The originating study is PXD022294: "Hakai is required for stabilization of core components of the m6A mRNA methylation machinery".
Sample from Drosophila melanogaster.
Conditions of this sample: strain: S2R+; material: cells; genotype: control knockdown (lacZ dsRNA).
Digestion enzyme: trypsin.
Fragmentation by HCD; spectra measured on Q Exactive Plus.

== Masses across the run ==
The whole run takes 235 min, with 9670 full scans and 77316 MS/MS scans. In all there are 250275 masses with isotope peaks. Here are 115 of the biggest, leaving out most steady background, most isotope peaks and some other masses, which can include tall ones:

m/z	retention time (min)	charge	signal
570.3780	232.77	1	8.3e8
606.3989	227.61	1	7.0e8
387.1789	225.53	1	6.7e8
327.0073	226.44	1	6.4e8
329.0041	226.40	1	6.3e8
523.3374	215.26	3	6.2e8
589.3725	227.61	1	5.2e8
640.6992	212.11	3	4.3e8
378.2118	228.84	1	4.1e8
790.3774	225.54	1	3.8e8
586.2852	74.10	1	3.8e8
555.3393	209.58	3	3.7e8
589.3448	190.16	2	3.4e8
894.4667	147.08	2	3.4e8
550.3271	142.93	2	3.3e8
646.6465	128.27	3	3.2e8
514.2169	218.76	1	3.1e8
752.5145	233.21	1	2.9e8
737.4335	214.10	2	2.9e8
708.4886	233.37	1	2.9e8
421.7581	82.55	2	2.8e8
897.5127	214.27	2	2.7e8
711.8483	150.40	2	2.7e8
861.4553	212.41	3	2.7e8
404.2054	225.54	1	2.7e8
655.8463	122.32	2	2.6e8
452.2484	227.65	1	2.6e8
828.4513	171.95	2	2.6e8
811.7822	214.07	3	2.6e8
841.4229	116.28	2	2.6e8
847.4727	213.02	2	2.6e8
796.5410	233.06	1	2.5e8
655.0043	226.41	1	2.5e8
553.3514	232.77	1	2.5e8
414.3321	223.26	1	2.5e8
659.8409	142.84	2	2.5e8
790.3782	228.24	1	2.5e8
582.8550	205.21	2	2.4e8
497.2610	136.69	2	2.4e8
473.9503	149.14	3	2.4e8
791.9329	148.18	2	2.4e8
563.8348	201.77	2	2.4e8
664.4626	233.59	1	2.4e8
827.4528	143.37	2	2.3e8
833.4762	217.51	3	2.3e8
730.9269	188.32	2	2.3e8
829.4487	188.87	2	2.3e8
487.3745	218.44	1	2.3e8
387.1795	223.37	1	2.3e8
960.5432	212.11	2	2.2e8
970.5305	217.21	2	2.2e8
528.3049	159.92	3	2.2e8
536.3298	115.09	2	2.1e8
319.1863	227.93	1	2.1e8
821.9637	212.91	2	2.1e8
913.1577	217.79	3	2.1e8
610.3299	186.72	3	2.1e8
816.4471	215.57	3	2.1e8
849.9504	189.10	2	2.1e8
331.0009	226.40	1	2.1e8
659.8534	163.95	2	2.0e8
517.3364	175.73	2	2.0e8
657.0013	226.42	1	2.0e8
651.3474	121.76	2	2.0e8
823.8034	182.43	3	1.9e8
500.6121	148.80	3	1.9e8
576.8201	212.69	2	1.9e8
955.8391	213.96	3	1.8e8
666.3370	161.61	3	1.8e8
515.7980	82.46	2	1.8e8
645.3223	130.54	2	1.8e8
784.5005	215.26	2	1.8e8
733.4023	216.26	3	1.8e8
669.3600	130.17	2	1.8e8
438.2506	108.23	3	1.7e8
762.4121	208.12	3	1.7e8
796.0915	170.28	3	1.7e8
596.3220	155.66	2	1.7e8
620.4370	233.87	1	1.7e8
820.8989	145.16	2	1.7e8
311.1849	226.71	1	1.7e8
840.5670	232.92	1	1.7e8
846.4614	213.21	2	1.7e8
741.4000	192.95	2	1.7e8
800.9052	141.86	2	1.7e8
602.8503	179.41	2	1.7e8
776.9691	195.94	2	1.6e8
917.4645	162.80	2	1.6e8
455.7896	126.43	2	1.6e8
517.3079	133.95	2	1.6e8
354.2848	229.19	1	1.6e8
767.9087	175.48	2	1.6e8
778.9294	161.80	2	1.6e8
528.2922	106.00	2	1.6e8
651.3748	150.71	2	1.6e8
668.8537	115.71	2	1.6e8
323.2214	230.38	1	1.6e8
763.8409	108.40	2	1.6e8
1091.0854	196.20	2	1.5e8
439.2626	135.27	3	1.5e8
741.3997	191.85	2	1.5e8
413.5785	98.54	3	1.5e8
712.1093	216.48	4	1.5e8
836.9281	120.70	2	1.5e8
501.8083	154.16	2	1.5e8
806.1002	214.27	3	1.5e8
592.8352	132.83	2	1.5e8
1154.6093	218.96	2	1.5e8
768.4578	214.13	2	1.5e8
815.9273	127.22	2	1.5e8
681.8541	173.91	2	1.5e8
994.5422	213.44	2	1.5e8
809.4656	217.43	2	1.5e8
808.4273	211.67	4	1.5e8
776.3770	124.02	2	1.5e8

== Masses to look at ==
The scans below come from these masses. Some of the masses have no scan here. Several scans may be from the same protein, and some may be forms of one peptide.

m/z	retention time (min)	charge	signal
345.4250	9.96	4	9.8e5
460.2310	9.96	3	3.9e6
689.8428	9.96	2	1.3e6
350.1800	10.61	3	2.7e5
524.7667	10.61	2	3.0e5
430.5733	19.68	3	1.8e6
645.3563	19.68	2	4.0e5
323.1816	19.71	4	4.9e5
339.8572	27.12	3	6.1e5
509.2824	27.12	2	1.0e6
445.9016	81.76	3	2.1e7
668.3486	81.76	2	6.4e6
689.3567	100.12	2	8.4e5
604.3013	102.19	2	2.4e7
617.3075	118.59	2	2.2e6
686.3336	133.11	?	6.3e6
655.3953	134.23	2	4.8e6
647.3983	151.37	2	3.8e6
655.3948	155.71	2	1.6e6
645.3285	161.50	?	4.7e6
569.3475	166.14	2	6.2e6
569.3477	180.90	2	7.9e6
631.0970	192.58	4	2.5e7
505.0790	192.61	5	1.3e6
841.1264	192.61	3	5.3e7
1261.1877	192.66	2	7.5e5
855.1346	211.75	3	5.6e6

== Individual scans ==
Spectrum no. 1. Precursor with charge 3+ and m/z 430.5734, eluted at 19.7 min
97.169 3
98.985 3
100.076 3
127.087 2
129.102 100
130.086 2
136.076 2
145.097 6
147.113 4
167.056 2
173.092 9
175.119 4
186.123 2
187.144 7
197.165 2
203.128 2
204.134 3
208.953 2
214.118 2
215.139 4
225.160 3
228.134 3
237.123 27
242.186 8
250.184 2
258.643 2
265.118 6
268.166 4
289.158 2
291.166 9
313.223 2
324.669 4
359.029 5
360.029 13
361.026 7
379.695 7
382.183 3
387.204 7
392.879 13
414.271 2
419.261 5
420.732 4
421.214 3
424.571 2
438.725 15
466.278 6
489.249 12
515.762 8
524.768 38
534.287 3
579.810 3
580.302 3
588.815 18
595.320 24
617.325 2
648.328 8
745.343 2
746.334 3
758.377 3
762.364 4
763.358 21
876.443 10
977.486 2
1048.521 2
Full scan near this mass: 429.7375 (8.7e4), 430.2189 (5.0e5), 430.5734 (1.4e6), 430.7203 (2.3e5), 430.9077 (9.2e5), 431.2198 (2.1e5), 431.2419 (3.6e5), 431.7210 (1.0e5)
Leading candidate: LKATIDNDKSGK
ID confidence: 0.99
Source protein: Alanine--tRNA ligase, cytoplasmic (AlaRS, Q9VLM8)
Peak identities:
129.102 → y1-H2O
524.768 → y10^2
763.358 → y7
588.815 → y11^2
438.725 → y8^2
392.879 → y11^3
489.249 → y9^2
876.443 → y8
291.166 → y3
515.762 → y10-H2O^2
242.186 → b2
648.328 → y6
419.261 → y4
324.669 → y6^2
147.113 → y1
579.810 → y11-H2O^2
534.287 → y5
746.334 → y7-NH3
382.183 → y7^2
580.302 → y11-NH3^2
225.160 → b2-NH3
204.134 → y2
130.086 → y1-NH3
977.486 → y9
1048.521 → y10
414.271 → b4
745.343 → y7-H2O
313.223 → b3
186.123 → y2-H2O
424.571 → parent-H2O^3
258.643 → y5-H2O^2

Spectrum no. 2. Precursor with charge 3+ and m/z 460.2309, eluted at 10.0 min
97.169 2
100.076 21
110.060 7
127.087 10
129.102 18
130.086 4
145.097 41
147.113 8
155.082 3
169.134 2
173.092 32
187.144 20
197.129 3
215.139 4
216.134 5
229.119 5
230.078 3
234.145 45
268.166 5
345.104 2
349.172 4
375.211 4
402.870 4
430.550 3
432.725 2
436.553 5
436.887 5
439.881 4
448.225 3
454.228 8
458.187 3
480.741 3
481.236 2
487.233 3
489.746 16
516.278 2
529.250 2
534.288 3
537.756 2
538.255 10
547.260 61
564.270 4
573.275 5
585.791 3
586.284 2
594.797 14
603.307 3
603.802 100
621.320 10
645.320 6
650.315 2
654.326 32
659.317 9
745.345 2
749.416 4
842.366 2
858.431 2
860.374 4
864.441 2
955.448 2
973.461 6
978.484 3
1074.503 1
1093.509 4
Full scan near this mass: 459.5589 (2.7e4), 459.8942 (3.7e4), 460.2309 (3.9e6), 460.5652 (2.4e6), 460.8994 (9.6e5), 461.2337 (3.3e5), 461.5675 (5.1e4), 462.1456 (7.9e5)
Leading candidate: ATIDNDKSGKDSK
ID confidence: 0.99
Source protein: Alanine--tRNA ligase, cytoplasmic (AlaRS, Q9VLM8)
Peak identities:
603.802 → y11^2
547.260 → y10^2
234.145 → y2
145.097 → a2
654.326 → y12^2
173.092 → b2
187.144 → internal TI-CO
129.102 → y1-H2O
489.746 → y9^2
594.797 → y11-H2O^2
538.255 → y10-H2O^2
621.320 → y6
147.113 → y1
454.228 → parent-H2O^3
645.320 → y12-H2O^2
436.887 → y12^3 13C
436.553 → y12^3
573.275 → b11^2
229.119 → internal ID
268.166 → b3-H2O
216.134 → y2-H2O
402.870 → y11^3
215.139 → internal TI
749.416 → y7
349.172 → y3
375.211 → y7^2
564.270 → b11-H2O^2
1093.509 → y10
130.086 → y1-NH3
197.129 → internal TI-H2O
458.187 → internal IDND
230.078 → internal DN
155.082 → b2-H2O
978.484 → y9
480.741 → y9-H2O^2
534.288 → y5
603.307 → y6-H2O
345.104 → internal DND
432.725 → y8^2
864.441 → y8
516.278 → y5-H2O
481.236 → y9-NH3^2

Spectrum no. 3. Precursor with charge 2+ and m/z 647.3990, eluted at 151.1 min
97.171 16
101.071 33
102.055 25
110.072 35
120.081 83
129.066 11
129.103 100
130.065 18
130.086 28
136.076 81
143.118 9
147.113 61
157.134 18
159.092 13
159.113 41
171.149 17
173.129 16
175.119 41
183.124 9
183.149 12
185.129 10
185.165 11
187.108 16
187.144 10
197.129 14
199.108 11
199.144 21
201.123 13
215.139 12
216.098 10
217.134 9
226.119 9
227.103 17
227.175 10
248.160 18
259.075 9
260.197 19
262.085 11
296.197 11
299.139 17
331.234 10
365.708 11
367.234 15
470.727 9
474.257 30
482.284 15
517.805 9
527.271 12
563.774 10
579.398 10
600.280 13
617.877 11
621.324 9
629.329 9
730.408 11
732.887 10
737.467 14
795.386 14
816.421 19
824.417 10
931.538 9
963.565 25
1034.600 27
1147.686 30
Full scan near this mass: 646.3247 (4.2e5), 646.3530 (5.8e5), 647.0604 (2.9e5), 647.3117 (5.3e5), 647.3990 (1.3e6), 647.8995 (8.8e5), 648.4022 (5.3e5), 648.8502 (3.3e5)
Leading candidate: [Delta:H(2)C(2)]-RIVALTGPEALK
ID confidence: 0.70
Also possible: none of these (0.30)
Source protein: Alanine--tRNA ligase, cytoplasmic (AlaRS, Q9VLM8), if the peptide is right
Peak identities:
129.103 → y1-H2O
147.113 → y1
1147.686 → b11
130.086 → y1-NH3
1034.600 → b10
963.565 → b9
102.055 → E immonium
260.197 → y2
482.284 → b9^2
737.467 → b7
579.398 → b5
331.234 → y3
183.124 → b1
517.805 → b10^2

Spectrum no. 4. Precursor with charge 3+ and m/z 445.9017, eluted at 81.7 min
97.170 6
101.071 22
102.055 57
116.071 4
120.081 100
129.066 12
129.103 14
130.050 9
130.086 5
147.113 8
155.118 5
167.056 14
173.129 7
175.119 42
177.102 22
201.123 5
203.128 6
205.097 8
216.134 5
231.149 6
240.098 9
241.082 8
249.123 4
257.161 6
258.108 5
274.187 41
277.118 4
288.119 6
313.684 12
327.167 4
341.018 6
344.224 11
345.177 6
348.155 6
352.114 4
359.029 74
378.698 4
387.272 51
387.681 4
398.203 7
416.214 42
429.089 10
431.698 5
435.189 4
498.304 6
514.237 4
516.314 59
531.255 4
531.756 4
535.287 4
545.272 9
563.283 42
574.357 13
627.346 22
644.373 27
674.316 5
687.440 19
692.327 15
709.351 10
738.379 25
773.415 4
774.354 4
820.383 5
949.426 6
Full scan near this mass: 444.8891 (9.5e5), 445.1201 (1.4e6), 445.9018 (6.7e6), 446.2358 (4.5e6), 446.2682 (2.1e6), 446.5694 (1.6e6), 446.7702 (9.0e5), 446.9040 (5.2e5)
Leading candidate: KSEAFEQEIVR
ID confidence: 0.99
Source protein: Alanine--tRNA ligase, cytoplasmic (AlaRS, Q9VLM8)
Peak identities:
120.081 → F immonium
516.314 → y4
102.055 → E immonium
387.272 → y3
416.214 → b4
563.283 → b5
175.119 → y1
274.187 → y2
644.373 → y5
627.346 → y5-NH3
101.071 → Q immonium
692.327 → b6
313.684 → y5-H2O^2
240.098 → internal EQ-H2O
545.272 → b5-H2O
398.203 → b4-H2O
288.119 → internal SEA
345.177 → b3
498.304 → y4-H2O
348.155 → internal EAF
949.426 → b8
257.161 → y2-NH3
820.383 → b7
258.108 → internal EQ
216.134 → b2
674.316 → b6-H2O
378.698 → y6-NH3^2
535.287 → a5
773.415 → y6
531.756 → b9^2
435.189 → internal SEAF
249.123 → internal FE-CO
327.167 → b3-H2O
277.118 → internal FE

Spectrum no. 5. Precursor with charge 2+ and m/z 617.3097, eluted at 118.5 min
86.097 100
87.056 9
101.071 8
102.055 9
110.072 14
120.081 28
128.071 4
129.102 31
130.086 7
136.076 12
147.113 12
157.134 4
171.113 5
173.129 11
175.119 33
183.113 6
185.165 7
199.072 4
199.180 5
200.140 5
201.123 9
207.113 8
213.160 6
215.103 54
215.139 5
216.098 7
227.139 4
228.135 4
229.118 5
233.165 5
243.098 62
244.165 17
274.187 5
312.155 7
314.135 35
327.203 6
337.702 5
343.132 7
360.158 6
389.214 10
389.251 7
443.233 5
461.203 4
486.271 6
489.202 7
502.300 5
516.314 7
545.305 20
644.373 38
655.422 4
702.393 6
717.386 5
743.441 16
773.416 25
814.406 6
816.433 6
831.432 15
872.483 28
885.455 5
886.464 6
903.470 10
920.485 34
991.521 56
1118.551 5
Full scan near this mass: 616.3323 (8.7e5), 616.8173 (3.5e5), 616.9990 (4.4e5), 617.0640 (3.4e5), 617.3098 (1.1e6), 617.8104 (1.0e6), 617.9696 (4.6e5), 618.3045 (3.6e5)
Against scan 4, this peptide measures about 102.08 Da lighter. Recurring here: that scan's y1, y2, y4, y5 and y6. Moved by the same mass: that scan's b3 to 243.098 (b2 here), b4 to 314.135 (b3 here), b5 to 461.203 (b4 here).
Leading candidate: [Delta:H(2)C(2)]-SEAFEQEIVR
ID confidence: 0.70
Also possible: none of these (0.30)
Source protein: Alanine--tRNA ligase, cytoplasmic (AlaRS, Q9VLM8), if the peptide is right
Peak identities:
86.097 → L/I immonium
243.098 → b2
991.521 → y8
215.103 → a2
644.373 → y5
314.135 → b3
920.485 → y7
175.119 → y1
120.081 → F immonium
773.416 → y6
102.055 → E immonium
101.071 → Q immonium
516.314 → y4
185.165 → internal IV-CO
213.160 → internal IV
274.187 → y2
461.203 → b4

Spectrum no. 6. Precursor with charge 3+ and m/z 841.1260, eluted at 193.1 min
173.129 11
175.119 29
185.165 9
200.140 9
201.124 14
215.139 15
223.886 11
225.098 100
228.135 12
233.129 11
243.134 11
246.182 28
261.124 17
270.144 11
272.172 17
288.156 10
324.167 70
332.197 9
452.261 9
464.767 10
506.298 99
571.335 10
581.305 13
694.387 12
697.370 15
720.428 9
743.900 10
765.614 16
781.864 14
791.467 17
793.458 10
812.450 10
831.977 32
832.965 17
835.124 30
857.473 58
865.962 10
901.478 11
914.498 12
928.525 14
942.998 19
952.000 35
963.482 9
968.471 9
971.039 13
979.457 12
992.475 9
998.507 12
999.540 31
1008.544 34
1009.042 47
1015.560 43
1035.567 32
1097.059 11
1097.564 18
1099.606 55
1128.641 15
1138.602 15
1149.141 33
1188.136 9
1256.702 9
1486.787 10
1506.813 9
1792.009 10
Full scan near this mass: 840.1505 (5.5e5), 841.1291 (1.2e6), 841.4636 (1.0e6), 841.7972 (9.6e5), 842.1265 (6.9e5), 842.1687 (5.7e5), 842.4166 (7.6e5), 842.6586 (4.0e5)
Leading candidate: SHVKEIVELTEQISHATIPYVK
ID confidence: 0.99
Source protein: Alanine--tRNA ligase, cytoplasmic (AlaRS, Q9VLM8)
Peak identities:
225.098 → b2
506.298 → y4
324.167 → b3
1099.606 → y19^2
1009.042 → b18^2 13C
1015.560 → y9
952.000 → b17^2
1008.544 → b18^2
1149.141 → y20^2
999.540 → b18-H2O^2
835.124 → parent-H2O^3
246.182 → y2
942.998 → b17-H2O^2
791.467 → y7
261.124 → internal PY
1138.602 → b20^2
697.370 → b12^2
1128.641 → y10
215.139 → internal LT
201.124 → internal IS
928.525 → y8
581.305 → b5
971.039 → y17^2
694.387 → b6
914.498 → y16^2
901.478 → b16^2
173.129 → internal IS-CO
233.129 → internal PY-CO
243.134 → internal EI
464.767 → y8^2
1486.787 → y13
793.458 → b7
865.962 → b15^2
743.900 → y13^2
720.428 → y6
1506.813 → b13
452.261 → b4
1256.702 → y11
1188.136 → b21^2

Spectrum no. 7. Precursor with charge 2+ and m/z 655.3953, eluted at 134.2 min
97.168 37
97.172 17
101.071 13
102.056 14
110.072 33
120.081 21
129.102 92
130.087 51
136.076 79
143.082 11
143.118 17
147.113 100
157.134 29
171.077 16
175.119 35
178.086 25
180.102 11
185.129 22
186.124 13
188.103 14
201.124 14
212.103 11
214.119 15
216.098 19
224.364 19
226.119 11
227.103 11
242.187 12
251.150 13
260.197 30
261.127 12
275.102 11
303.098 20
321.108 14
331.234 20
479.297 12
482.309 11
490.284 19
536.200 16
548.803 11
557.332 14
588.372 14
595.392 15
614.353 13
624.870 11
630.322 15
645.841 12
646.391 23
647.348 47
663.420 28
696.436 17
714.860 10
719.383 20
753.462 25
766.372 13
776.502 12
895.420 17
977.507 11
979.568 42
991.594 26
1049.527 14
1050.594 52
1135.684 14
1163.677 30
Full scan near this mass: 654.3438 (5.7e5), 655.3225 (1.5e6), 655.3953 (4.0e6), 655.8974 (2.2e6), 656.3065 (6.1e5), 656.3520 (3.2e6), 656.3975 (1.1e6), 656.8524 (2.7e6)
Leading candidate: [Acetyl]-RIVALTGPEALK
ID confidence: 0.55
Also possible: none of these (0.45)
Source protein: Alanine--tRNA ligase, cytoplasmic (AlaRS, Q9VLM8), if the peptide is right
Peak identities:
147.113 → y1
129.102 → y1-H2O
1050.594 → b10
130.087 → y1-NH3
1163.677 → b11
260.197 → y2
753.462 → b7
646.391 → parent-H2O^2
331.234 → y3
490.284 → b9^2
696.436 → b6
595.392 → b5
1135.684 → a11
102.056 → E immonium
557.332 → y5
614.353 → y6
242.187 → y2-H2O
482.309 → b4

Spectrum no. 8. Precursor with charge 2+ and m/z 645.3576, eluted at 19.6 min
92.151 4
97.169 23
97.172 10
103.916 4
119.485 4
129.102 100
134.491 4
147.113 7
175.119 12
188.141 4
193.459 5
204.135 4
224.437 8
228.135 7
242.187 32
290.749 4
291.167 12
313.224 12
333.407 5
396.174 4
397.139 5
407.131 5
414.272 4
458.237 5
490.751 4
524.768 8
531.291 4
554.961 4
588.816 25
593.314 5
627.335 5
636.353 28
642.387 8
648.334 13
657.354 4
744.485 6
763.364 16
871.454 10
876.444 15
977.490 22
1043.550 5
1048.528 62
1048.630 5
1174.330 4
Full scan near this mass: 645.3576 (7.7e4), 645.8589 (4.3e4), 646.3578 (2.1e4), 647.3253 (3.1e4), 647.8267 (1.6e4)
The same neutral mass as scan 1, at another charge and at about the same time. The peaks in common include that scan's y3, y6, y7, y8, y9, y10, y10^2 and y11^2.
Leading candidate: LKATIDNDKSGK
ID confidence: 0.99
Source protein: Alanine--tRNA ligase, cytoplasmic (AlaRS, Q9VLM8)
Peak identities:
129.102 → y1-H2O
1048.528 → y10
242.187 → b2
636.353 → parent-H2O^2
588.816 → y11^2
977.490 → y9
763.364 → y7
876.444 → y8
648.334 → y6
291.167 → y3
313.224 → b3
871.454 → b8
524.768 → y10^2
642.387 → b6
147.113 → y1
414.272 → b4
204.135 → y2

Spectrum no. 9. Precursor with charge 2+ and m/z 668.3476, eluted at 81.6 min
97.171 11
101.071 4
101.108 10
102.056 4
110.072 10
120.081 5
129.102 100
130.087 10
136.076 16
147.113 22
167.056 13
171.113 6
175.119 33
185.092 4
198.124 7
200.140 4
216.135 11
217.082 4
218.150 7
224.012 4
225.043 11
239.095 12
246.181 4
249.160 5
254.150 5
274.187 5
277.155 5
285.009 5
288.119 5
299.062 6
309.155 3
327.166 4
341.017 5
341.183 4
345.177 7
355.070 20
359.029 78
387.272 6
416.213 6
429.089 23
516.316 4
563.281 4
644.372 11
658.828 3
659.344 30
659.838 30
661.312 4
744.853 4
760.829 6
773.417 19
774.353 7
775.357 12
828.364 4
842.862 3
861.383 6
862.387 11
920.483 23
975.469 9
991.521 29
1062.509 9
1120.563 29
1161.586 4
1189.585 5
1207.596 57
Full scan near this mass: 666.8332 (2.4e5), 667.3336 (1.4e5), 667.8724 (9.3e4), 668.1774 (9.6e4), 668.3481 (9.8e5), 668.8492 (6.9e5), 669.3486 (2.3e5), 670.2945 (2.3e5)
The same neutral mass as scan 4, at another charge and at about the same time. Recurring here: that scan's b4, b5, y1, y2, y3, y4, y5 and y6.
Leading candidate: KSEAFEQEIVR
ID confidence: 0.99
Source protein: Alanine--tRNA ligase, cytoplasmic (AlaRS, Q9VLM8)
Peak identities:
1207.596 → y10
175.119 → y1
659.838 → parent-NH3^2
659.344 → parent-H2O^2
991.521 → y8
1120.563 → y9
920.483 → y7
773.417 → y6
644.372 → y5
216.135 → b2
101.108 → a1
1062.509 → b9
198.124 → b2-H2O
345.177 → b3
387.272 → y3
416.213 → b4
120.081 → F immonium
274.187 → y2
1189.585 → y10-H2O
288.119 → internal SEA
516.316 → y4
563.281 → b5
1161.586 → b10
101.071 → Q immonium
327.166 → b3-H2O
217.082 → internal SE
102.056 → E immonium

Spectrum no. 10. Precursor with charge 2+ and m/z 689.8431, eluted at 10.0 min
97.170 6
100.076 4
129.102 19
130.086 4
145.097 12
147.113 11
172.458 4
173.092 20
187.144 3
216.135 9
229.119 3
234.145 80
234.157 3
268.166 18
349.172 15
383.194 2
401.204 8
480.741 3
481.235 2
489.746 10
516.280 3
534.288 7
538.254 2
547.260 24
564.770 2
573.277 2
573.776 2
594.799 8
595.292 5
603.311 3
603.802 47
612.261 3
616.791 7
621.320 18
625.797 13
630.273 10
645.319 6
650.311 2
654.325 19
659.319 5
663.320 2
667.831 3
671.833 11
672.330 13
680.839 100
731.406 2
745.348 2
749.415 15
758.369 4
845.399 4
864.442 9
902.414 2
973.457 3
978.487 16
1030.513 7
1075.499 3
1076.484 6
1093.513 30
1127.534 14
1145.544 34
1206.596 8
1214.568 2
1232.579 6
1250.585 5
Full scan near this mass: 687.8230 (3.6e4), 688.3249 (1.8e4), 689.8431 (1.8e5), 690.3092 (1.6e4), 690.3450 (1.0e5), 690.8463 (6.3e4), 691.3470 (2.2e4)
The same neutral mass as scan 2, in a different charge state and at about the same time. Shared peaks include that scan's y7, y8, y9, y9^2, y10, y10^2, y11^2 and y12^2.
Leading candidate: ATIDNDKSGKDSK
ID confidence: 0.99
Source protein: Alanine--tRNA ligase, cytoplasmic (AlaRS, Q9VLM8)
Peak identities:
680.839 → parent-H2O^2
234.145 → y2
603.802 → y11^2
1145.544 → b11
1093.513 → y10
547.260 → y10^2
173.092 → b2
654.325 → y12^2
129.102 → y1-H2O
268.166 → b3-H2O
621.320 → y6
978.487 → y9
749.415 → y7
349.172 → y3
1127.534 → b11-H2O
145.097 → a2
147.113 → y1
489.746 → y9^2
630.273 → b6
216.135 → y2-H2O
864.442 → y8
594.799 → y11-H2O^2
1206.596 → y11
401.204 → b4
616.791 → b12^2
534.288 → y5
1030.513 → b10
645.319 → y12-H2O^2
1232.579 → b12
1076.484 → y10-NH3
595.292 → y11-NH3^2
845.399 → b8
130.086 → y1-NH3
758.369 → b7
1075.499 → y10-H2O
612.261 → b6-H2O
516.280 → y5-H2O
603.311 → y6-H2O
229.119 → internal ID
480.741 → y9-H2O^2
481.235 → y9-NH3^2
383.194 → b4-H2O
573.776 → b11^2 13C
573.277 → b11^2
538.254 → y10-H2O^2
902.414 → b9
731.406 → y7-H2O
1214.568 → b12-H2O

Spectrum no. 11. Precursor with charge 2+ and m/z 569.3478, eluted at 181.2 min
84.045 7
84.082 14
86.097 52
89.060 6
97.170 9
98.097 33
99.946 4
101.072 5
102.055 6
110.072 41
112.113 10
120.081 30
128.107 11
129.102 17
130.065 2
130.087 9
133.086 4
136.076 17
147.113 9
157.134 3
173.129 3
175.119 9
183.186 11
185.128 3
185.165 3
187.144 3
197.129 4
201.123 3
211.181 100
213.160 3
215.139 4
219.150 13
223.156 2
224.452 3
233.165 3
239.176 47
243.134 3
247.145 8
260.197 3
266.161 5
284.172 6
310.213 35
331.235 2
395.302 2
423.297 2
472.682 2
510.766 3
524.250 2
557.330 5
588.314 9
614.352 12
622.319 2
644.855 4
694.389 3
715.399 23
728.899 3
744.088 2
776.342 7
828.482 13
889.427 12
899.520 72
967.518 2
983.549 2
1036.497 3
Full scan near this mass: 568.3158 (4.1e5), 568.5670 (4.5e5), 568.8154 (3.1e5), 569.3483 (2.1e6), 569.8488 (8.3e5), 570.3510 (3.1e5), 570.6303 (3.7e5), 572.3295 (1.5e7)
Leading candidate: [Delta:H(2)C(2)]-IVALTGPEALK
ID confidence: 0.80
Also possible: none of these (0.20)
Source protein: Alanine--tRNA ligase, cytoplasmic (AlaRS, Q9VLM8), if the peptide is right
Peak identities:
211.181 → a2
899.520 → y9
86.097 → L/I immonium
239.176 → b2
310.213 → b3
715.399 → y7
129.102 → y1-H2O
84.082 → K-NH3 immonium
828.482 → y8
614.352 → y6
112.113 → a1
130.087 → y1-NH3
147.113 → y1
84.045 → E-H2O immonium
102.055 → E immonium
557.330 → y5
197.129 → internal LT-H2O
215.139 → internal LT
157.134 → internal AL-CO
187.144 → internal LT-CO
185.128 → internal AL
260.197 → y2
331.235 → y3
423.297 → b4
395.302 → a4

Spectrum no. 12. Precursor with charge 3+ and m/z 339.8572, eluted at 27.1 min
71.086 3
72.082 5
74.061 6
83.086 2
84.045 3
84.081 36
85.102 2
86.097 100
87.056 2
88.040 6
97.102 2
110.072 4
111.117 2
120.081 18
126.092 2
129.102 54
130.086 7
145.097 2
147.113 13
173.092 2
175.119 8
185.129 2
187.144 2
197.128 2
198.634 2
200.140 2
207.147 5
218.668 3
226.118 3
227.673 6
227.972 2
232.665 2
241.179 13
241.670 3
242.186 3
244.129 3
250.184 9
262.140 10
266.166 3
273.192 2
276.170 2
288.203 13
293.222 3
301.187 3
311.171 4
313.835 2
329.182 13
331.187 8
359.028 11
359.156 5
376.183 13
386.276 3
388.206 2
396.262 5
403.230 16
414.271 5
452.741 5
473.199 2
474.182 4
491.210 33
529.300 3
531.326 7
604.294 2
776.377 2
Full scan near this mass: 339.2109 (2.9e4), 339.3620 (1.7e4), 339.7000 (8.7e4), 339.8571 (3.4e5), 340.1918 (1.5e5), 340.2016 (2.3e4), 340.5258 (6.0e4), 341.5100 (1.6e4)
Against scan 1, the neutral mass is about 272.15 Da lighter. Recurring here: that scan's b2, b4 and y1. Moved by the same mass: that scan's y5 to 262.140 (y2 here), y6 to 376.183 (y3 here), y7 to 491.210 (y4 here), y8 to 604.294 (y5 here), y10 to 776.377 (y7 here).
Leading candidate: LKATIDNDK
ID confidence: 0.99
Source protein: Alanine--tRNA ligase, cytoplasmic (AlaRS, Q9VLM8)
Peak identities:
86.097 → L/I immonium
129.102 → y1-H2O
84.081 → K-NH3 immonium
491.210 → y4
147.113 → y1
376.183 → y3
262.140 → y2
130.086 → y1-NH3
88.040 → D immonium
74.061 → y1^2
414.271 → b4
452.741 → y8^2
359.156 → y3-NH3
396.262 → b4-H2O
474.182 → y4-NH3
242.186 → b2
386.276 → a4
301.187 → internal KAT
244.129 → y2-H2O
473.199 → y4-H2O
604.294 → y5
173.092 → internal AT
776.377 → y7
145.097 → internal AT-CO
200.140 → internal KA
198.634 → b4-H2O^2
87.056 → N immonium

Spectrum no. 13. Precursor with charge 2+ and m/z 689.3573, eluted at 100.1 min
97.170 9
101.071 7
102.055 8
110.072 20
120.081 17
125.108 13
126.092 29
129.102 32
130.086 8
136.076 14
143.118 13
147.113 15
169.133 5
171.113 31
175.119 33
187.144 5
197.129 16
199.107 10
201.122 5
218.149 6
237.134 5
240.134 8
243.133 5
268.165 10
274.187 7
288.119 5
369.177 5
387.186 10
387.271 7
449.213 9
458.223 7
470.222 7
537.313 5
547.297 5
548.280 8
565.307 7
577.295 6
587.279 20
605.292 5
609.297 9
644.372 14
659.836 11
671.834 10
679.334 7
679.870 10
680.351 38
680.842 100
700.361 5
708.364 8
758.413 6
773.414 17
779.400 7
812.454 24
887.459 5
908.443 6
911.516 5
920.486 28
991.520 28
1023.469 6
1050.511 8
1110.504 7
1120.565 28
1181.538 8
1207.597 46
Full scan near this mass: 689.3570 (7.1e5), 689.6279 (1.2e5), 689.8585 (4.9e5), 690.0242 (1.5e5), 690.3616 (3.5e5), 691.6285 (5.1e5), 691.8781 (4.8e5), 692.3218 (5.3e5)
Relative to scan 4, this peptide measures about 42.02 Da heavier. Shared peaks include that scan's y1, y2, y3, y5 and y6. Shifted by that mass: that scan's b3 to 387.186, b4 to 458.223, b5 to 605.292.
Leading candidate: [Acetyl]-KSEAFEQEIVR
ID confidence: 0.90
Source protein: Alanine--tRNA ligase, cytoplasmic (AlaRS, Q9VLM8)
Peak identities:
680.842 → parent-NH3^2
1207.597 → y10
680.351 → parent-H2O^2
175.119 → y1
171.113 → b1
1120.565 → y9
991.520 → y8
920.486 → y7
587.279 → b5-H2O
773.414 → y6
120.081 → F immonium
644.372 → y5
143.118 → a1
387.186 → b3
240.134 → b2-H2O
102.055 → E immonium
387.271 → y3
274.187 → y2
101.071 → Q immonium
458.223 → b4
577.295 → a5
288.119 → internal SEA
243.133 → internal EI
369.177 → b3-H2O
605.292 → b5

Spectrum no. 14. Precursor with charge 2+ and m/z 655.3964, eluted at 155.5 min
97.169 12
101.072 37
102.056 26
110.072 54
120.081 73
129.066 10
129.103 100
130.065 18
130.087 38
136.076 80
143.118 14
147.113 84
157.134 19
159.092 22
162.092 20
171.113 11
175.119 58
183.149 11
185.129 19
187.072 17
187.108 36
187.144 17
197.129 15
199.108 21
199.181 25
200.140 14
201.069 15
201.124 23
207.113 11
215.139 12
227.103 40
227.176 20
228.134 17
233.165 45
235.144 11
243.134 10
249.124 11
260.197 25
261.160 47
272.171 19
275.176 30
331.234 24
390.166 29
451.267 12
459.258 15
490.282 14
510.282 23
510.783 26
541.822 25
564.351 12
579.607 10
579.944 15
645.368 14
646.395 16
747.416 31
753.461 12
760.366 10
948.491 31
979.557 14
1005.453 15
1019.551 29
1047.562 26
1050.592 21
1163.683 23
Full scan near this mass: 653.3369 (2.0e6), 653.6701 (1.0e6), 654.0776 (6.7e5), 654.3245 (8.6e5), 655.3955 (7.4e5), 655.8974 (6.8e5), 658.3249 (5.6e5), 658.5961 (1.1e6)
Leading candidate: no confident match

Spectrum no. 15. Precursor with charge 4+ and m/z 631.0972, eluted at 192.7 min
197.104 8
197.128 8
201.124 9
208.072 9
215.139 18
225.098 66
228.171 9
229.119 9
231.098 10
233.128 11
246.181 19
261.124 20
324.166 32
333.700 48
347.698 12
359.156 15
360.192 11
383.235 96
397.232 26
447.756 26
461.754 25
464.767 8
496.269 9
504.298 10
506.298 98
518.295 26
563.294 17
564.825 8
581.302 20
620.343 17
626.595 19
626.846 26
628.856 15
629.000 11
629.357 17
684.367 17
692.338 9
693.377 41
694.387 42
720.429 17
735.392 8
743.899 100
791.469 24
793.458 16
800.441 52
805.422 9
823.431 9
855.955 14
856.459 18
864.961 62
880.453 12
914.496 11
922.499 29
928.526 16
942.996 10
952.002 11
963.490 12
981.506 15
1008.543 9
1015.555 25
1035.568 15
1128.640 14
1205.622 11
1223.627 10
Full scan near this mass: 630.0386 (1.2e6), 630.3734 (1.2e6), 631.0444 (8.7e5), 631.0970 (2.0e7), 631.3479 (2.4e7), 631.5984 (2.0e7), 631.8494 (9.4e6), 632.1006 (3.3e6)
Same neutral mass as scan 6, in a different charge state and at about the same time. Recurring here: that scan's y6, y7, y8, y8^2, y9, y10, y13^2 and y16^2.
Leading candidate: SHVKEIVELTEQISHATIPYVK
ID confidence: 0.99
Source protein: Alanine--tRNA ligase, cytoplasmic (AlaRS, Q9VLM8)
Peak identities:
743.899 → y13^2
506.298 → y4
225.098 → b2
864.961 → y15^2
800.441 → y14^2
694.387 → b6
693.377 → y12^2
324.166 → b3
922.499 → b8
626.846 → parent-NH3^4
518.295 → b9^2
397.232 → b7^2
461.754 → b8^2
1015.555 → y9
791.469 → y7
261.124 → internal PY
581.302 → b5
626.595 → parent-H2O^4
246.181 → y2
215.139 → internal LT
856.459 → y15-H2O^2 13C
563.294 → b5-H2O
620.343 → y11-NH3^2
720.429 → y6
629.357 → y11^2 13C
684.367 → y12-H2O^2
928.526 → y8
793.458 → b7
359.156 → internal TEQ
628.856 → y11^2
1128.640 → y10
855.955 → y15-H2O^2
347.698 → b6^2
914.496 → y16^2
233.128 → internal PY-CO
952.002 → b17^2
360.192 → internal PYV
942.996 → b17-H2O^2
231.098 → internal TE
229.119 → internal VE
496.269 → y13^3
228.171 → y2-H2O
201.124 → internal IS
1008.543 → b18^2
464.767 → y8^2
564.825 → y10^2
197.128 → internal LT-H2O
735.392 → y13-NH3^2
197.104 → a2

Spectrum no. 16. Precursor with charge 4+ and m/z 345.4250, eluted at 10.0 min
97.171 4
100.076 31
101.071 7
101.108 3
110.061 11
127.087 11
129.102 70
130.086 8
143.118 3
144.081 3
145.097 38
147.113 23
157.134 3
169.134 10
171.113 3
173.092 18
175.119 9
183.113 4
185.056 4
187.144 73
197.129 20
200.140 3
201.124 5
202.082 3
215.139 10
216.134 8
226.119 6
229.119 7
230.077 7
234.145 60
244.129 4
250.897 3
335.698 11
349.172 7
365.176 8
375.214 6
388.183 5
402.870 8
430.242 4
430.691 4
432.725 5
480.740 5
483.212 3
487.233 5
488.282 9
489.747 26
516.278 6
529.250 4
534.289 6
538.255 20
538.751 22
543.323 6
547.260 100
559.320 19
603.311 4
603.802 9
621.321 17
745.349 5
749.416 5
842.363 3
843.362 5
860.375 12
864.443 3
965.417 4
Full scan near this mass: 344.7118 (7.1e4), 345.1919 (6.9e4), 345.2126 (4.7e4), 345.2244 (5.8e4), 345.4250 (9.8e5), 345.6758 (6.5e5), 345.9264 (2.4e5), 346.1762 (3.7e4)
Same neutral mass as scan 2, at another charge and at about the same time. Recurring here: that scan's y7, y7^2, y8, y8^2, y9^2, y10^2, y11^2 and y11^3.
Leading candidate: ATIDNDKSGKDSK
ID confidence: 0.99
Source protein: Alanine--tRNA ligase, cytoplasmic (AlaRS, Q9VLM8)
Peak identities:
547.260 → y10^2
187.144 → internal TI-CO
129.102 → y1-H2O
234.145 → y2
145.097 → a2
489.747 → y9^2
147.113 → y1
538.751 → y10-NH3^2
538.255 → y10-H2O^2
197.129 → internal TI-H2O
173.092 → b2
621.321 → y6
215.139 → internal TI
603.802 → y11^2
130.086 → y1-NH3
402.870 → y11^3
216.134 → y2-H2O
365.176 → y10^3
349.172 → y3
230.077 → internal DN
229.119 → internal ID
516.278 → y5-H2O
375.214 → y7^2
534.289 → y5
201.124 → internal ID-CO
432.725 → y8^2
388.183 → internal DKSG
480.740 → y9-H2O^2
749.416 → y7
603.311 → y6-H2O
244.129 → internal DK
101.108 → K immonium
202.082 → internal DN-CO
864.443 → y8

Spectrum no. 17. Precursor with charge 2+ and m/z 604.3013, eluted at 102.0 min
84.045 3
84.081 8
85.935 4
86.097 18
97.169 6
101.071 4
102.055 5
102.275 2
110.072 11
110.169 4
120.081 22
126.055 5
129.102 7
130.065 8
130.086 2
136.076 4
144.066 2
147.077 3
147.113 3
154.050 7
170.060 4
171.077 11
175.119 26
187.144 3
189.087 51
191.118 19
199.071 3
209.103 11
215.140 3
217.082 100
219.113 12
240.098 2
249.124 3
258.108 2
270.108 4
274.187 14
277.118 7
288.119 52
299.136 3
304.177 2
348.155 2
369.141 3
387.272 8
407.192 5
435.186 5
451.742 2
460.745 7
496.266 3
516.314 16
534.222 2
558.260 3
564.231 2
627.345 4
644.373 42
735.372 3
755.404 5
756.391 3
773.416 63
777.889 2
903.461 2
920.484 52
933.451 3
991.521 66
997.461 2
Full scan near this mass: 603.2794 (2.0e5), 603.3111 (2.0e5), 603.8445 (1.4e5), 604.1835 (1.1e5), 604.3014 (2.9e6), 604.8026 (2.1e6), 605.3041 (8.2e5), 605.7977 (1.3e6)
Relative to scan 9, the neutral mass is about 128.09 Da lighter. Shared peaks include that scan's y1, y2, y3, y4, y5, y6, y7 and y8. Shifted by that mass: scan 9's b3 to 217.082 (b2 here), b4 to 288.119 (b3 here), b5 to 435.186 (b4 here).
Leading candidate: SEAFEQEIVR
ID confidence: 0.99
Source protein: Alanine--tRNA ligase, cytoplasmic (AlaRS, Q9VLM8)
Peak identities:
217.082 → b2
991.521 → y8
773.416 → y6
920.484 → y7
288.119 → b3
189.087 → a2
644.373 → y5
175.119 → y1
120.081 → F immonium
191.118 → internal AF-CO
86.097 → L/I immonium
516.314 → y4
274.187 → y2
219.113 → internal AF
387.272 → y3
460.745 → y7^2
277.118 → internal FE
755.404 → y6-H2O
435.186 → b4
102.055 → E immonium
407.192 → a4
270.108 → b3-H2O
627.345 → y5-NH3
101.071 → Q immonium
496.266 → y8^2
84.045 → E-H2O immonium
199.071 → b2-H2O
249.124 → internal FE-CO
756.391 → y6-NH3
534.222 → internal FEQE
903.461 → y7-NH3
258.108 → internal EQ
348.155 → internal EAF
564.231 → b5
240.098 → internal EQ-H2O
451.742 → y7-H2O^2

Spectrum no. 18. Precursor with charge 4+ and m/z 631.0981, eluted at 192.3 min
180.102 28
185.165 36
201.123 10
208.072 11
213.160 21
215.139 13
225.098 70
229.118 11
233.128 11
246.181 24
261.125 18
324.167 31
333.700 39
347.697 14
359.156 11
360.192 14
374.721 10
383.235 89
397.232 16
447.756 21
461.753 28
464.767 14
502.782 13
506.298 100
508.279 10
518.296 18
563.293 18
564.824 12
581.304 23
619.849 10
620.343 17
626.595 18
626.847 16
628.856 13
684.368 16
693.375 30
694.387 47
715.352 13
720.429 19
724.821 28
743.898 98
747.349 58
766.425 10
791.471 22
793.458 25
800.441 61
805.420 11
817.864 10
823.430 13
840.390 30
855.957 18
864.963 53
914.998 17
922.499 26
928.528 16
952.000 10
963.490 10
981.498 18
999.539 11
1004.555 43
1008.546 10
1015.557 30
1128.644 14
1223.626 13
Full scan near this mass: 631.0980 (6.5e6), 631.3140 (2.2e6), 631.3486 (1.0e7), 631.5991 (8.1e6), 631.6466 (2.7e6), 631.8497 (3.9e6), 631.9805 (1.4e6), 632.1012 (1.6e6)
Same precursor as scan 15 and at about the same time. Shared peaks include that scan's y9, y10, y10^2, y11^2, y12^2, y13^2, y14^2 and y15^2.
Leading candidate: SHVKEIVELTEQISHATIPYVK
ID confidence: 0.99
Source protein: Alanine--tRNA ligase, cytoplasmic (AlaRS, Q9VLM8)
Peak identities:
506.298 → y4
743.898 → y13^2
225.098 → b2
800.441 → y14^2
864.963 → y15^2
694.387 → b6
185.165 → internal IV-CO
324.167 → b3
1015.557 → y9
693.375 → y12^2
461.753 → b8^2
922.499 → b8
793.458 → b7
246.181 → y2
581.304 → b5
791.471 → y7
213.160 → internal IV
720.429 → y6
261.125 → internal PY
563.293 → b5-H2O
855.957 → y15-H2O^2
518.296 → b9^2
626.595 → parent-H2O^4
620.343 → y11-NH3^2
684.368 → y12-H2O^2
397.232 → b7^2
626.847 → parent-NH3^4
928.528 → y8
1128.644 → y10
347.697 → b6^2
360.192 → internal PYV
464.767 → y8^2
628.856 → y11^2
215.139 → internal LT
564.824 → y10^2
233.128 → internal PY-CO
229.118 → internal VE
359.156 → internal TEQ
999.539 → b18-H2O^2
508.279 → y9^2
766.425 → y20^3
952.000 → b17^2
1008.546 → b18^2
619.849 → y11-H2O^2
201.123 → internal IS

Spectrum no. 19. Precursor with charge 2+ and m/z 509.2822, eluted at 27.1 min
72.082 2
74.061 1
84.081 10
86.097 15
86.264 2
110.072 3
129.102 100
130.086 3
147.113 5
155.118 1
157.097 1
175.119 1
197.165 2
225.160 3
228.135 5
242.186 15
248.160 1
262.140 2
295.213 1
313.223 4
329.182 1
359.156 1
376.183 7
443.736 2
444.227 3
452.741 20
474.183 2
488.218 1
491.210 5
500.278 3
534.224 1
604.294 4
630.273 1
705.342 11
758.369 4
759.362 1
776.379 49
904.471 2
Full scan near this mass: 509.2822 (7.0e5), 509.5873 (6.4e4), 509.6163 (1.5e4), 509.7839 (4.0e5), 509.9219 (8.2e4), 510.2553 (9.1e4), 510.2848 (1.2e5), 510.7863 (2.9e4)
The same neutral mass as scan 12, at another charge and at about the same time. The peaks in common include scan 12's b2, y1, y2, y3, y4, y5, y7 and y8^2.
Leading candidate: LKATIDNDK
ID confidence: 0.99
Source protein: Alanine--tRNA ligase, cytoplasmic (AlaRS, Q9VLM8)
Peak identities:
129.102 → y1-H2O
776.379 → y7
452.741 → y8^2
86.097 → L/I immonium
242.186 → b2
705.342 → y6
84.081 → K-NH3 immonium
376.183 → y3
147.113 → y1
491.210 → y4
313.223 → b3
758.369 → y7-H2O
604.294 → y5
130.086 → y1-NH3
225.160 → b2-NH3
444.227 → y8-NH3^2
500.278 → parent-H2O^2
904.471 → y8
443.736 → y8-H2O^2
262.140 → y2
474.183 → y4-NH3
295.213 → b3-H2O
359.156 → y3-NH3
74.061 → T immonium

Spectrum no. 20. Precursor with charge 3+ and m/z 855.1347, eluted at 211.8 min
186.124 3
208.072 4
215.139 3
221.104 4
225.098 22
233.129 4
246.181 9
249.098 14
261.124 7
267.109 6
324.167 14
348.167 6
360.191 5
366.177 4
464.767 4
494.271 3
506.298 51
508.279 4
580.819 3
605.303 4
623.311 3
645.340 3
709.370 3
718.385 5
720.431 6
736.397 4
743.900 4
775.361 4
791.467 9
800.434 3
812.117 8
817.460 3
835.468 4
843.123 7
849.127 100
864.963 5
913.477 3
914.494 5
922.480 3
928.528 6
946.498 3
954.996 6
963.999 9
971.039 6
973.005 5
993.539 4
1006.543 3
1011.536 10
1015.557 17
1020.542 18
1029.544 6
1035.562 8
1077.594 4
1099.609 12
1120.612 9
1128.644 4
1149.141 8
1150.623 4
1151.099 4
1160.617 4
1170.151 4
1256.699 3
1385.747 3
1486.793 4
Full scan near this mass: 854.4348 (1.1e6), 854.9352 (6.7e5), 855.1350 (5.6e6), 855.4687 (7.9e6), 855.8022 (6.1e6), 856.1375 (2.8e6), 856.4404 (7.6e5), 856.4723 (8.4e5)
Relative to scan 18, this peptide measures about 42.02 Da heavier. Shared peaks include scan 18's y8, y8^2, y9, y9^2, y10, y13^2, y14^2 and y15^2. Shifted by that mass, divided by the ion's charge: scan 18's b3 to 366.177, b5 to 623.311, b6 to 736.397, b7 to 835.468, b17^2 to 973.005.
Leading candidate: [Acetyl]-SHVKEIVELTEQISHATIPYVK
ID confidence: 0.85
Also possible: none of these (0.15)
Source protein: Alanine--tRNA ligase, cytoplasmic (AlaRS, Q9VLM8)
Peak identities:
849.127 → parent-H2O^3
506.298 → y4
225.098 → internal SH
1020.542 → b18-H2O^2
1015.557 → y9
249.098 → b2-H2O
1099.609 → y19^2
963.999 → b17-H2O^2
791.467 → y7
246.181 → y2
1035.562 → y18^2
1149.141 → y20^2
812.117 → y21^3
261.124 → internal PY
971.039 → y17^2
267.109 → b2
1029.544 → b18^2
928.528 → y8
348.167 → b3-H2O
720.431 → y6
914.494 → y16^2
360.191 → b6-NH3^2
973.005 → b17^2
864.963 → y15^2
835.468 → b7
1128.644 → y10
743.900 → y13^2
464.767 → y8^2
605.303 → b5-H2O
366.177 → b3
736.397 → b6
1151.099 → b20-NH3^2
1077.594 → b9
508.279 → y9^2
1486.793 → y13
233.129 → internal PY-CO
913.477 → b16-H2O^2
623.311 → b5
946.498 → b8-H2O
1385.747 → y12
817.460 → b7-H2O
922.480 → b16^2
645.340 → b11-H2O^2
709.370 → b12-H2O^2
1256.699 → y11
800.434 → y14^2
580.819 → b10-H2O^2
215.139 → internal LT
494.271 → b4

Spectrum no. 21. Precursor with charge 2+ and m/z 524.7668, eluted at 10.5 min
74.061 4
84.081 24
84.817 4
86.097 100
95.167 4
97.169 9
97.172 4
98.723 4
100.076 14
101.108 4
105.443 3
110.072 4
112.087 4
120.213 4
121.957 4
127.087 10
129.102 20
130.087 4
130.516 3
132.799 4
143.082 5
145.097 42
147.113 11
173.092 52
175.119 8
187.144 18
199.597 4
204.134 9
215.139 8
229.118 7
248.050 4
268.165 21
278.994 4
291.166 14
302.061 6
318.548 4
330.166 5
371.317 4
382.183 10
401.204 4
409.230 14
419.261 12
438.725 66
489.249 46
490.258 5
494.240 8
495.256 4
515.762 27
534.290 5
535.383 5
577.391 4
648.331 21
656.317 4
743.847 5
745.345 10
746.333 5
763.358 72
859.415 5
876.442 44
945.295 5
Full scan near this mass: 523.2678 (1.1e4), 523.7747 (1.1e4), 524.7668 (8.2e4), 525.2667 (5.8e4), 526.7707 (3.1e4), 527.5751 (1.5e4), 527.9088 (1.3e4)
Against scan 1, this peptide measures about 241.18 Da lighter. Shared peaks include that scan's y4, y5, y6, y7, y7^2, y8, y8^2 and y9^2. Moved by the same mass: that scan's b4 to 173.092 (b2 here).
Leading candidate: ATIDNDKSGK
ID confidence: 0.99
Source protein: Alanine--tRNA ligase, cytoplasmic (AlaRS, Q9VLM8)
Peak identities:
86.097 → L/I immonium
763.358 → y7
438.725 → y8^2
173.092 → b2
489.249 → y9^2
876.442 → y8
145.097 → a2
515.762 → parent-H2O^2
84.081 → K-NH3 immonium
648.331 → y6
268.165 → b3-H2O
129.102 → y1-H2O
187.144 → internal TI-CO
291.166 → y3
419.261 → y4
147.113 → y1
382.183 → y7^2
745.345 → y7-H2O
204.134 → y2
215.139 → internal TI
229.118 → internal ID
859.415 → y8-NH3
534.290 → y5
330.166 → internal TID
746.333 → y7-NH3
401.204 → b4
101.108 → K immonium
74.061 → T immonium
130.087 → y1-NH3

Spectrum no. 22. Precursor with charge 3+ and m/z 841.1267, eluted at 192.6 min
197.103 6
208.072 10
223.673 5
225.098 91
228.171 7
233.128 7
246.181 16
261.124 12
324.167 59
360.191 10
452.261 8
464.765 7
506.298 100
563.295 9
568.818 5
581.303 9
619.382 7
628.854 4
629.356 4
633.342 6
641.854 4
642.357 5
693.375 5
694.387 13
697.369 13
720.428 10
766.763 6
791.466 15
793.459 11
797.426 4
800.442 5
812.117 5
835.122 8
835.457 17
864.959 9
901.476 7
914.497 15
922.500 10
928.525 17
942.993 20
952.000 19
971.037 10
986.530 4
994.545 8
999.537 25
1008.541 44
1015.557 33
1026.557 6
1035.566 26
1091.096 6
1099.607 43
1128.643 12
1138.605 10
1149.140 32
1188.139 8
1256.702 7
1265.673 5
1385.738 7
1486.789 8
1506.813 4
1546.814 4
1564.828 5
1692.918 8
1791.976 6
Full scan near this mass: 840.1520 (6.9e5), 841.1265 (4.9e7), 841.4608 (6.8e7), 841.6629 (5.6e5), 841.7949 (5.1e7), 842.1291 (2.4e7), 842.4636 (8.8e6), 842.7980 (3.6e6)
The same neutral mass as scan 15, in a different charge state and at about the same time. The peaks in common include scan 15's y8^2, y9, y10, y11^2, y12^2, y14^2, y15^2 and y16^2.
Leading candidate: SHVKEIVELTEQISHATIPYVK
ID confidence: 0.99
Source protein: Alanine--tRNA ligase, cytoplasmic (AlaRS, Q9VLM8)
Peak identities:
506.298 → y4
225.098 → b2
324.167 → b3
1008.541 → b18^2
1099.607 → y19^2
1015.557 → y9
1149.140 → y20^2
999.537 → b18-H2O^2
942.993 → b17-H2O^2
952.000 → b17^2
835.457 → parent-NH3^3
928.525 → y8
246.181 → y2
791.466 → y7
914.497 → y16^2
694.387 → b6
697.369 → b12^2
261.124 → internal PY
1128.643 → y10
793.459 → b7
922.500 → b8
971.037 → y17^2
1138.605 → b20^2
720.428 → y6
360.191 → internal PYV
581.303 → b5
563.295 → b5-H2O
864.959 → y15^2
835.122 → parent-H2O^3
1486.789 → y13
452.261 → b4
1188.139 → b21^2
1385.738 → y12
619.382 → y5
464.765 → y8^2
1256.702 → y11
228.171 → y2-H2O
233.128 → internal PY-CO
901.476 → b16^2
197.103 → a2
1026.557 → y18-H2O^2
633.342 → b11^2
1091.096 → y19-NH3^2
800.442 → y14^2
812.117 → y21^3
693.375 → y12^2
1265.673 → b11
568.818 → b10^2
629.356 → y11^2 13C
628.854 → y11^2
797.426 → b14^2
1506.813 → b13

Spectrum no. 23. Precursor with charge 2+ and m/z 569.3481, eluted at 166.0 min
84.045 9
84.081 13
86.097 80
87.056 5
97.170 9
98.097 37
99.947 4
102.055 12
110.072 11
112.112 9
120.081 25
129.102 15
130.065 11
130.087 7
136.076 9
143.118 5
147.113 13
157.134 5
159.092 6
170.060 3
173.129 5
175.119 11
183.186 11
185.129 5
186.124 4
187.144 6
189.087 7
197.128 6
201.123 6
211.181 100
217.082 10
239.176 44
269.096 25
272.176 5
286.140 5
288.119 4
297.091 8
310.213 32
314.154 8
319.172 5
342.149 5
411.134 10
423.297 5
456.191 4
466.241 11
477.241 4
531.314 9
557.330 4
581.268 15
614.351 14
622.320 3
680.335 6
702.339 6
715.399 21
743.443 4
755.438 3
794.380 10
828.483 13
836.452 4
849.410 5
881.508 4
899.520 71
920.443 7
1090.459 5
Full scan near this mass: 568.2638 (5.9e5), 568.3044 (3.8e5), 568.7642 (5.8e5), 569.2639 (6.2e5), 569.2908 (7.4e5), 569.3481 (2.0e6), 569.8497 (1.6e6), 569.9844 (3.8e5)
Leading candidate: [Delta:H(2)C(2)]-IVALTGPEALK
ID confidence: 0.70
Also possible: none of these (0.30)
Source protein: Alanine--tRNA ligase, cytoplasmic (AlaRS, Q9VLM8), if the peptide is right
Peak identities:
211.181 → a2
86.097 → L/I immonium
899.520 → y9
239.176 → b2
310.213 → b3
715.399 → y7
129.102 → y1-H2O
614.351 → y6
84.081 → K-NH3 immonium
828.483 → y8
147.113 → y1
102.055 → E immonium
112.112 → a1
84.045 → E-H2O immonium
130.087 → y1-NH3
185.129 → internal AL
157.134 → internal AL-CO
423.297 → b4
557.330 → y5
881.508 → y9-H2O

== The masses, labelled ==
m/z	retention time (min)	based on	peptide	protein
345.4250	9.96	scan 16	ATIDNDKSGKDSK	AlaRS
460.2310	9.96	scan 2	ATIDNDKSGKDSK	AlaRS
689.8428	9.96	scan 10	ATIDNDKSGKDSK	AlaRS
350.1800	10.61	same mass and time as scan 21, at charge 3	ATIDNDKSGK	AlaRS
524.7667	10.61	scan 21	ATIDNDKSGK	AlaRS
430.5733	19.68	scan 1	LKATIDNDKSGK	AlaRS
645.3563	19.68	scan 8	LKATIDNDKSGK	AlaRS
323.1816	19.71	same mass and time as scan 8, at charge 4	LKATIDNDKSGK	AlaRS
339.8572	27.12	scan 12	LKATIDNDK	AlaRS
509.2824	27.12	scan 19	LKATIDNDK	AlaRS
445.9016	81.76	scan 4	KSEAFEQEIVR	AlaRS
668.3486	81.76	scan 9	KSEAFEQEIVR	AlaRS
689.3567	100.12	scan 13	[Acetyl]-KSEAFEQEIVR	AlaRS
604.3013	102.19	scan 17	SEAFEQEIVR	AlaRS
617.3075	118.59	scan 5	[Delta:H(2)C(2)]-SEAFEQEIVR (uncertain)	AlaRS, if the peptide is right
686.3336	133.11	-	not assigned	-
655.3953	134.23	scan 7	[Acetyl]-RIVALTGPEALK (uncertain)	AlaRS, if the peptide is right
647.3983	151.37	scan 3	[Delta:H(2)C(2)]-RIVALTGPEALK (uncertain)	AlaRS, if the peptide is right
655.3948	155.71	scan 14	not assigned	-
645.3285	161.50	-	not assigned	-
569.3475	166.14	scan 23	[Delta:H(2)C(2)]-IVALTGPEALK (uncertain)	AlaRS, if the peptide is right
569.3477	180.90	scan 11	[Delta:H(2)C(2)]-IVALTGPEALK (uncertain)	AlaRS, if the peptide is right
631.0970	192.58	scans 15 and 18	SHVKEIVELTEQISHATIPYVK	AlaRS
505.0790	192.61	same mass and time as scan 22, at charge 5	SHVKEIVELTEQISHATIPYVK	AlaRS
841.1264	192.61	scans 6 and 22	SHVKEIVELTEQISHATIPYVK	AlaRS
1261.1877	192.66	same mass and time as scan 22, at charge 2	SHVKEIVELTEQISHATIPYVK	AlaRS
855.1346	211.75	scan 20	[Acetyl]-SHVKEIVELTEQISHATIPYVK	AlaRS

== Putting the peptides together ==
- Scans 1, 2, 4, 6, 8, 9, 10, 12, 13, 15, 16, 17, 18, 19, 20, 21 and 22: 7 peptides of Alanine--tRNA ligase, cytoplasmic (AlaRS, Q9VLM8). These scans cover residues 766-813 of its 966 residues. Scans 3, 5, 7, 11 and 23 may belong here too.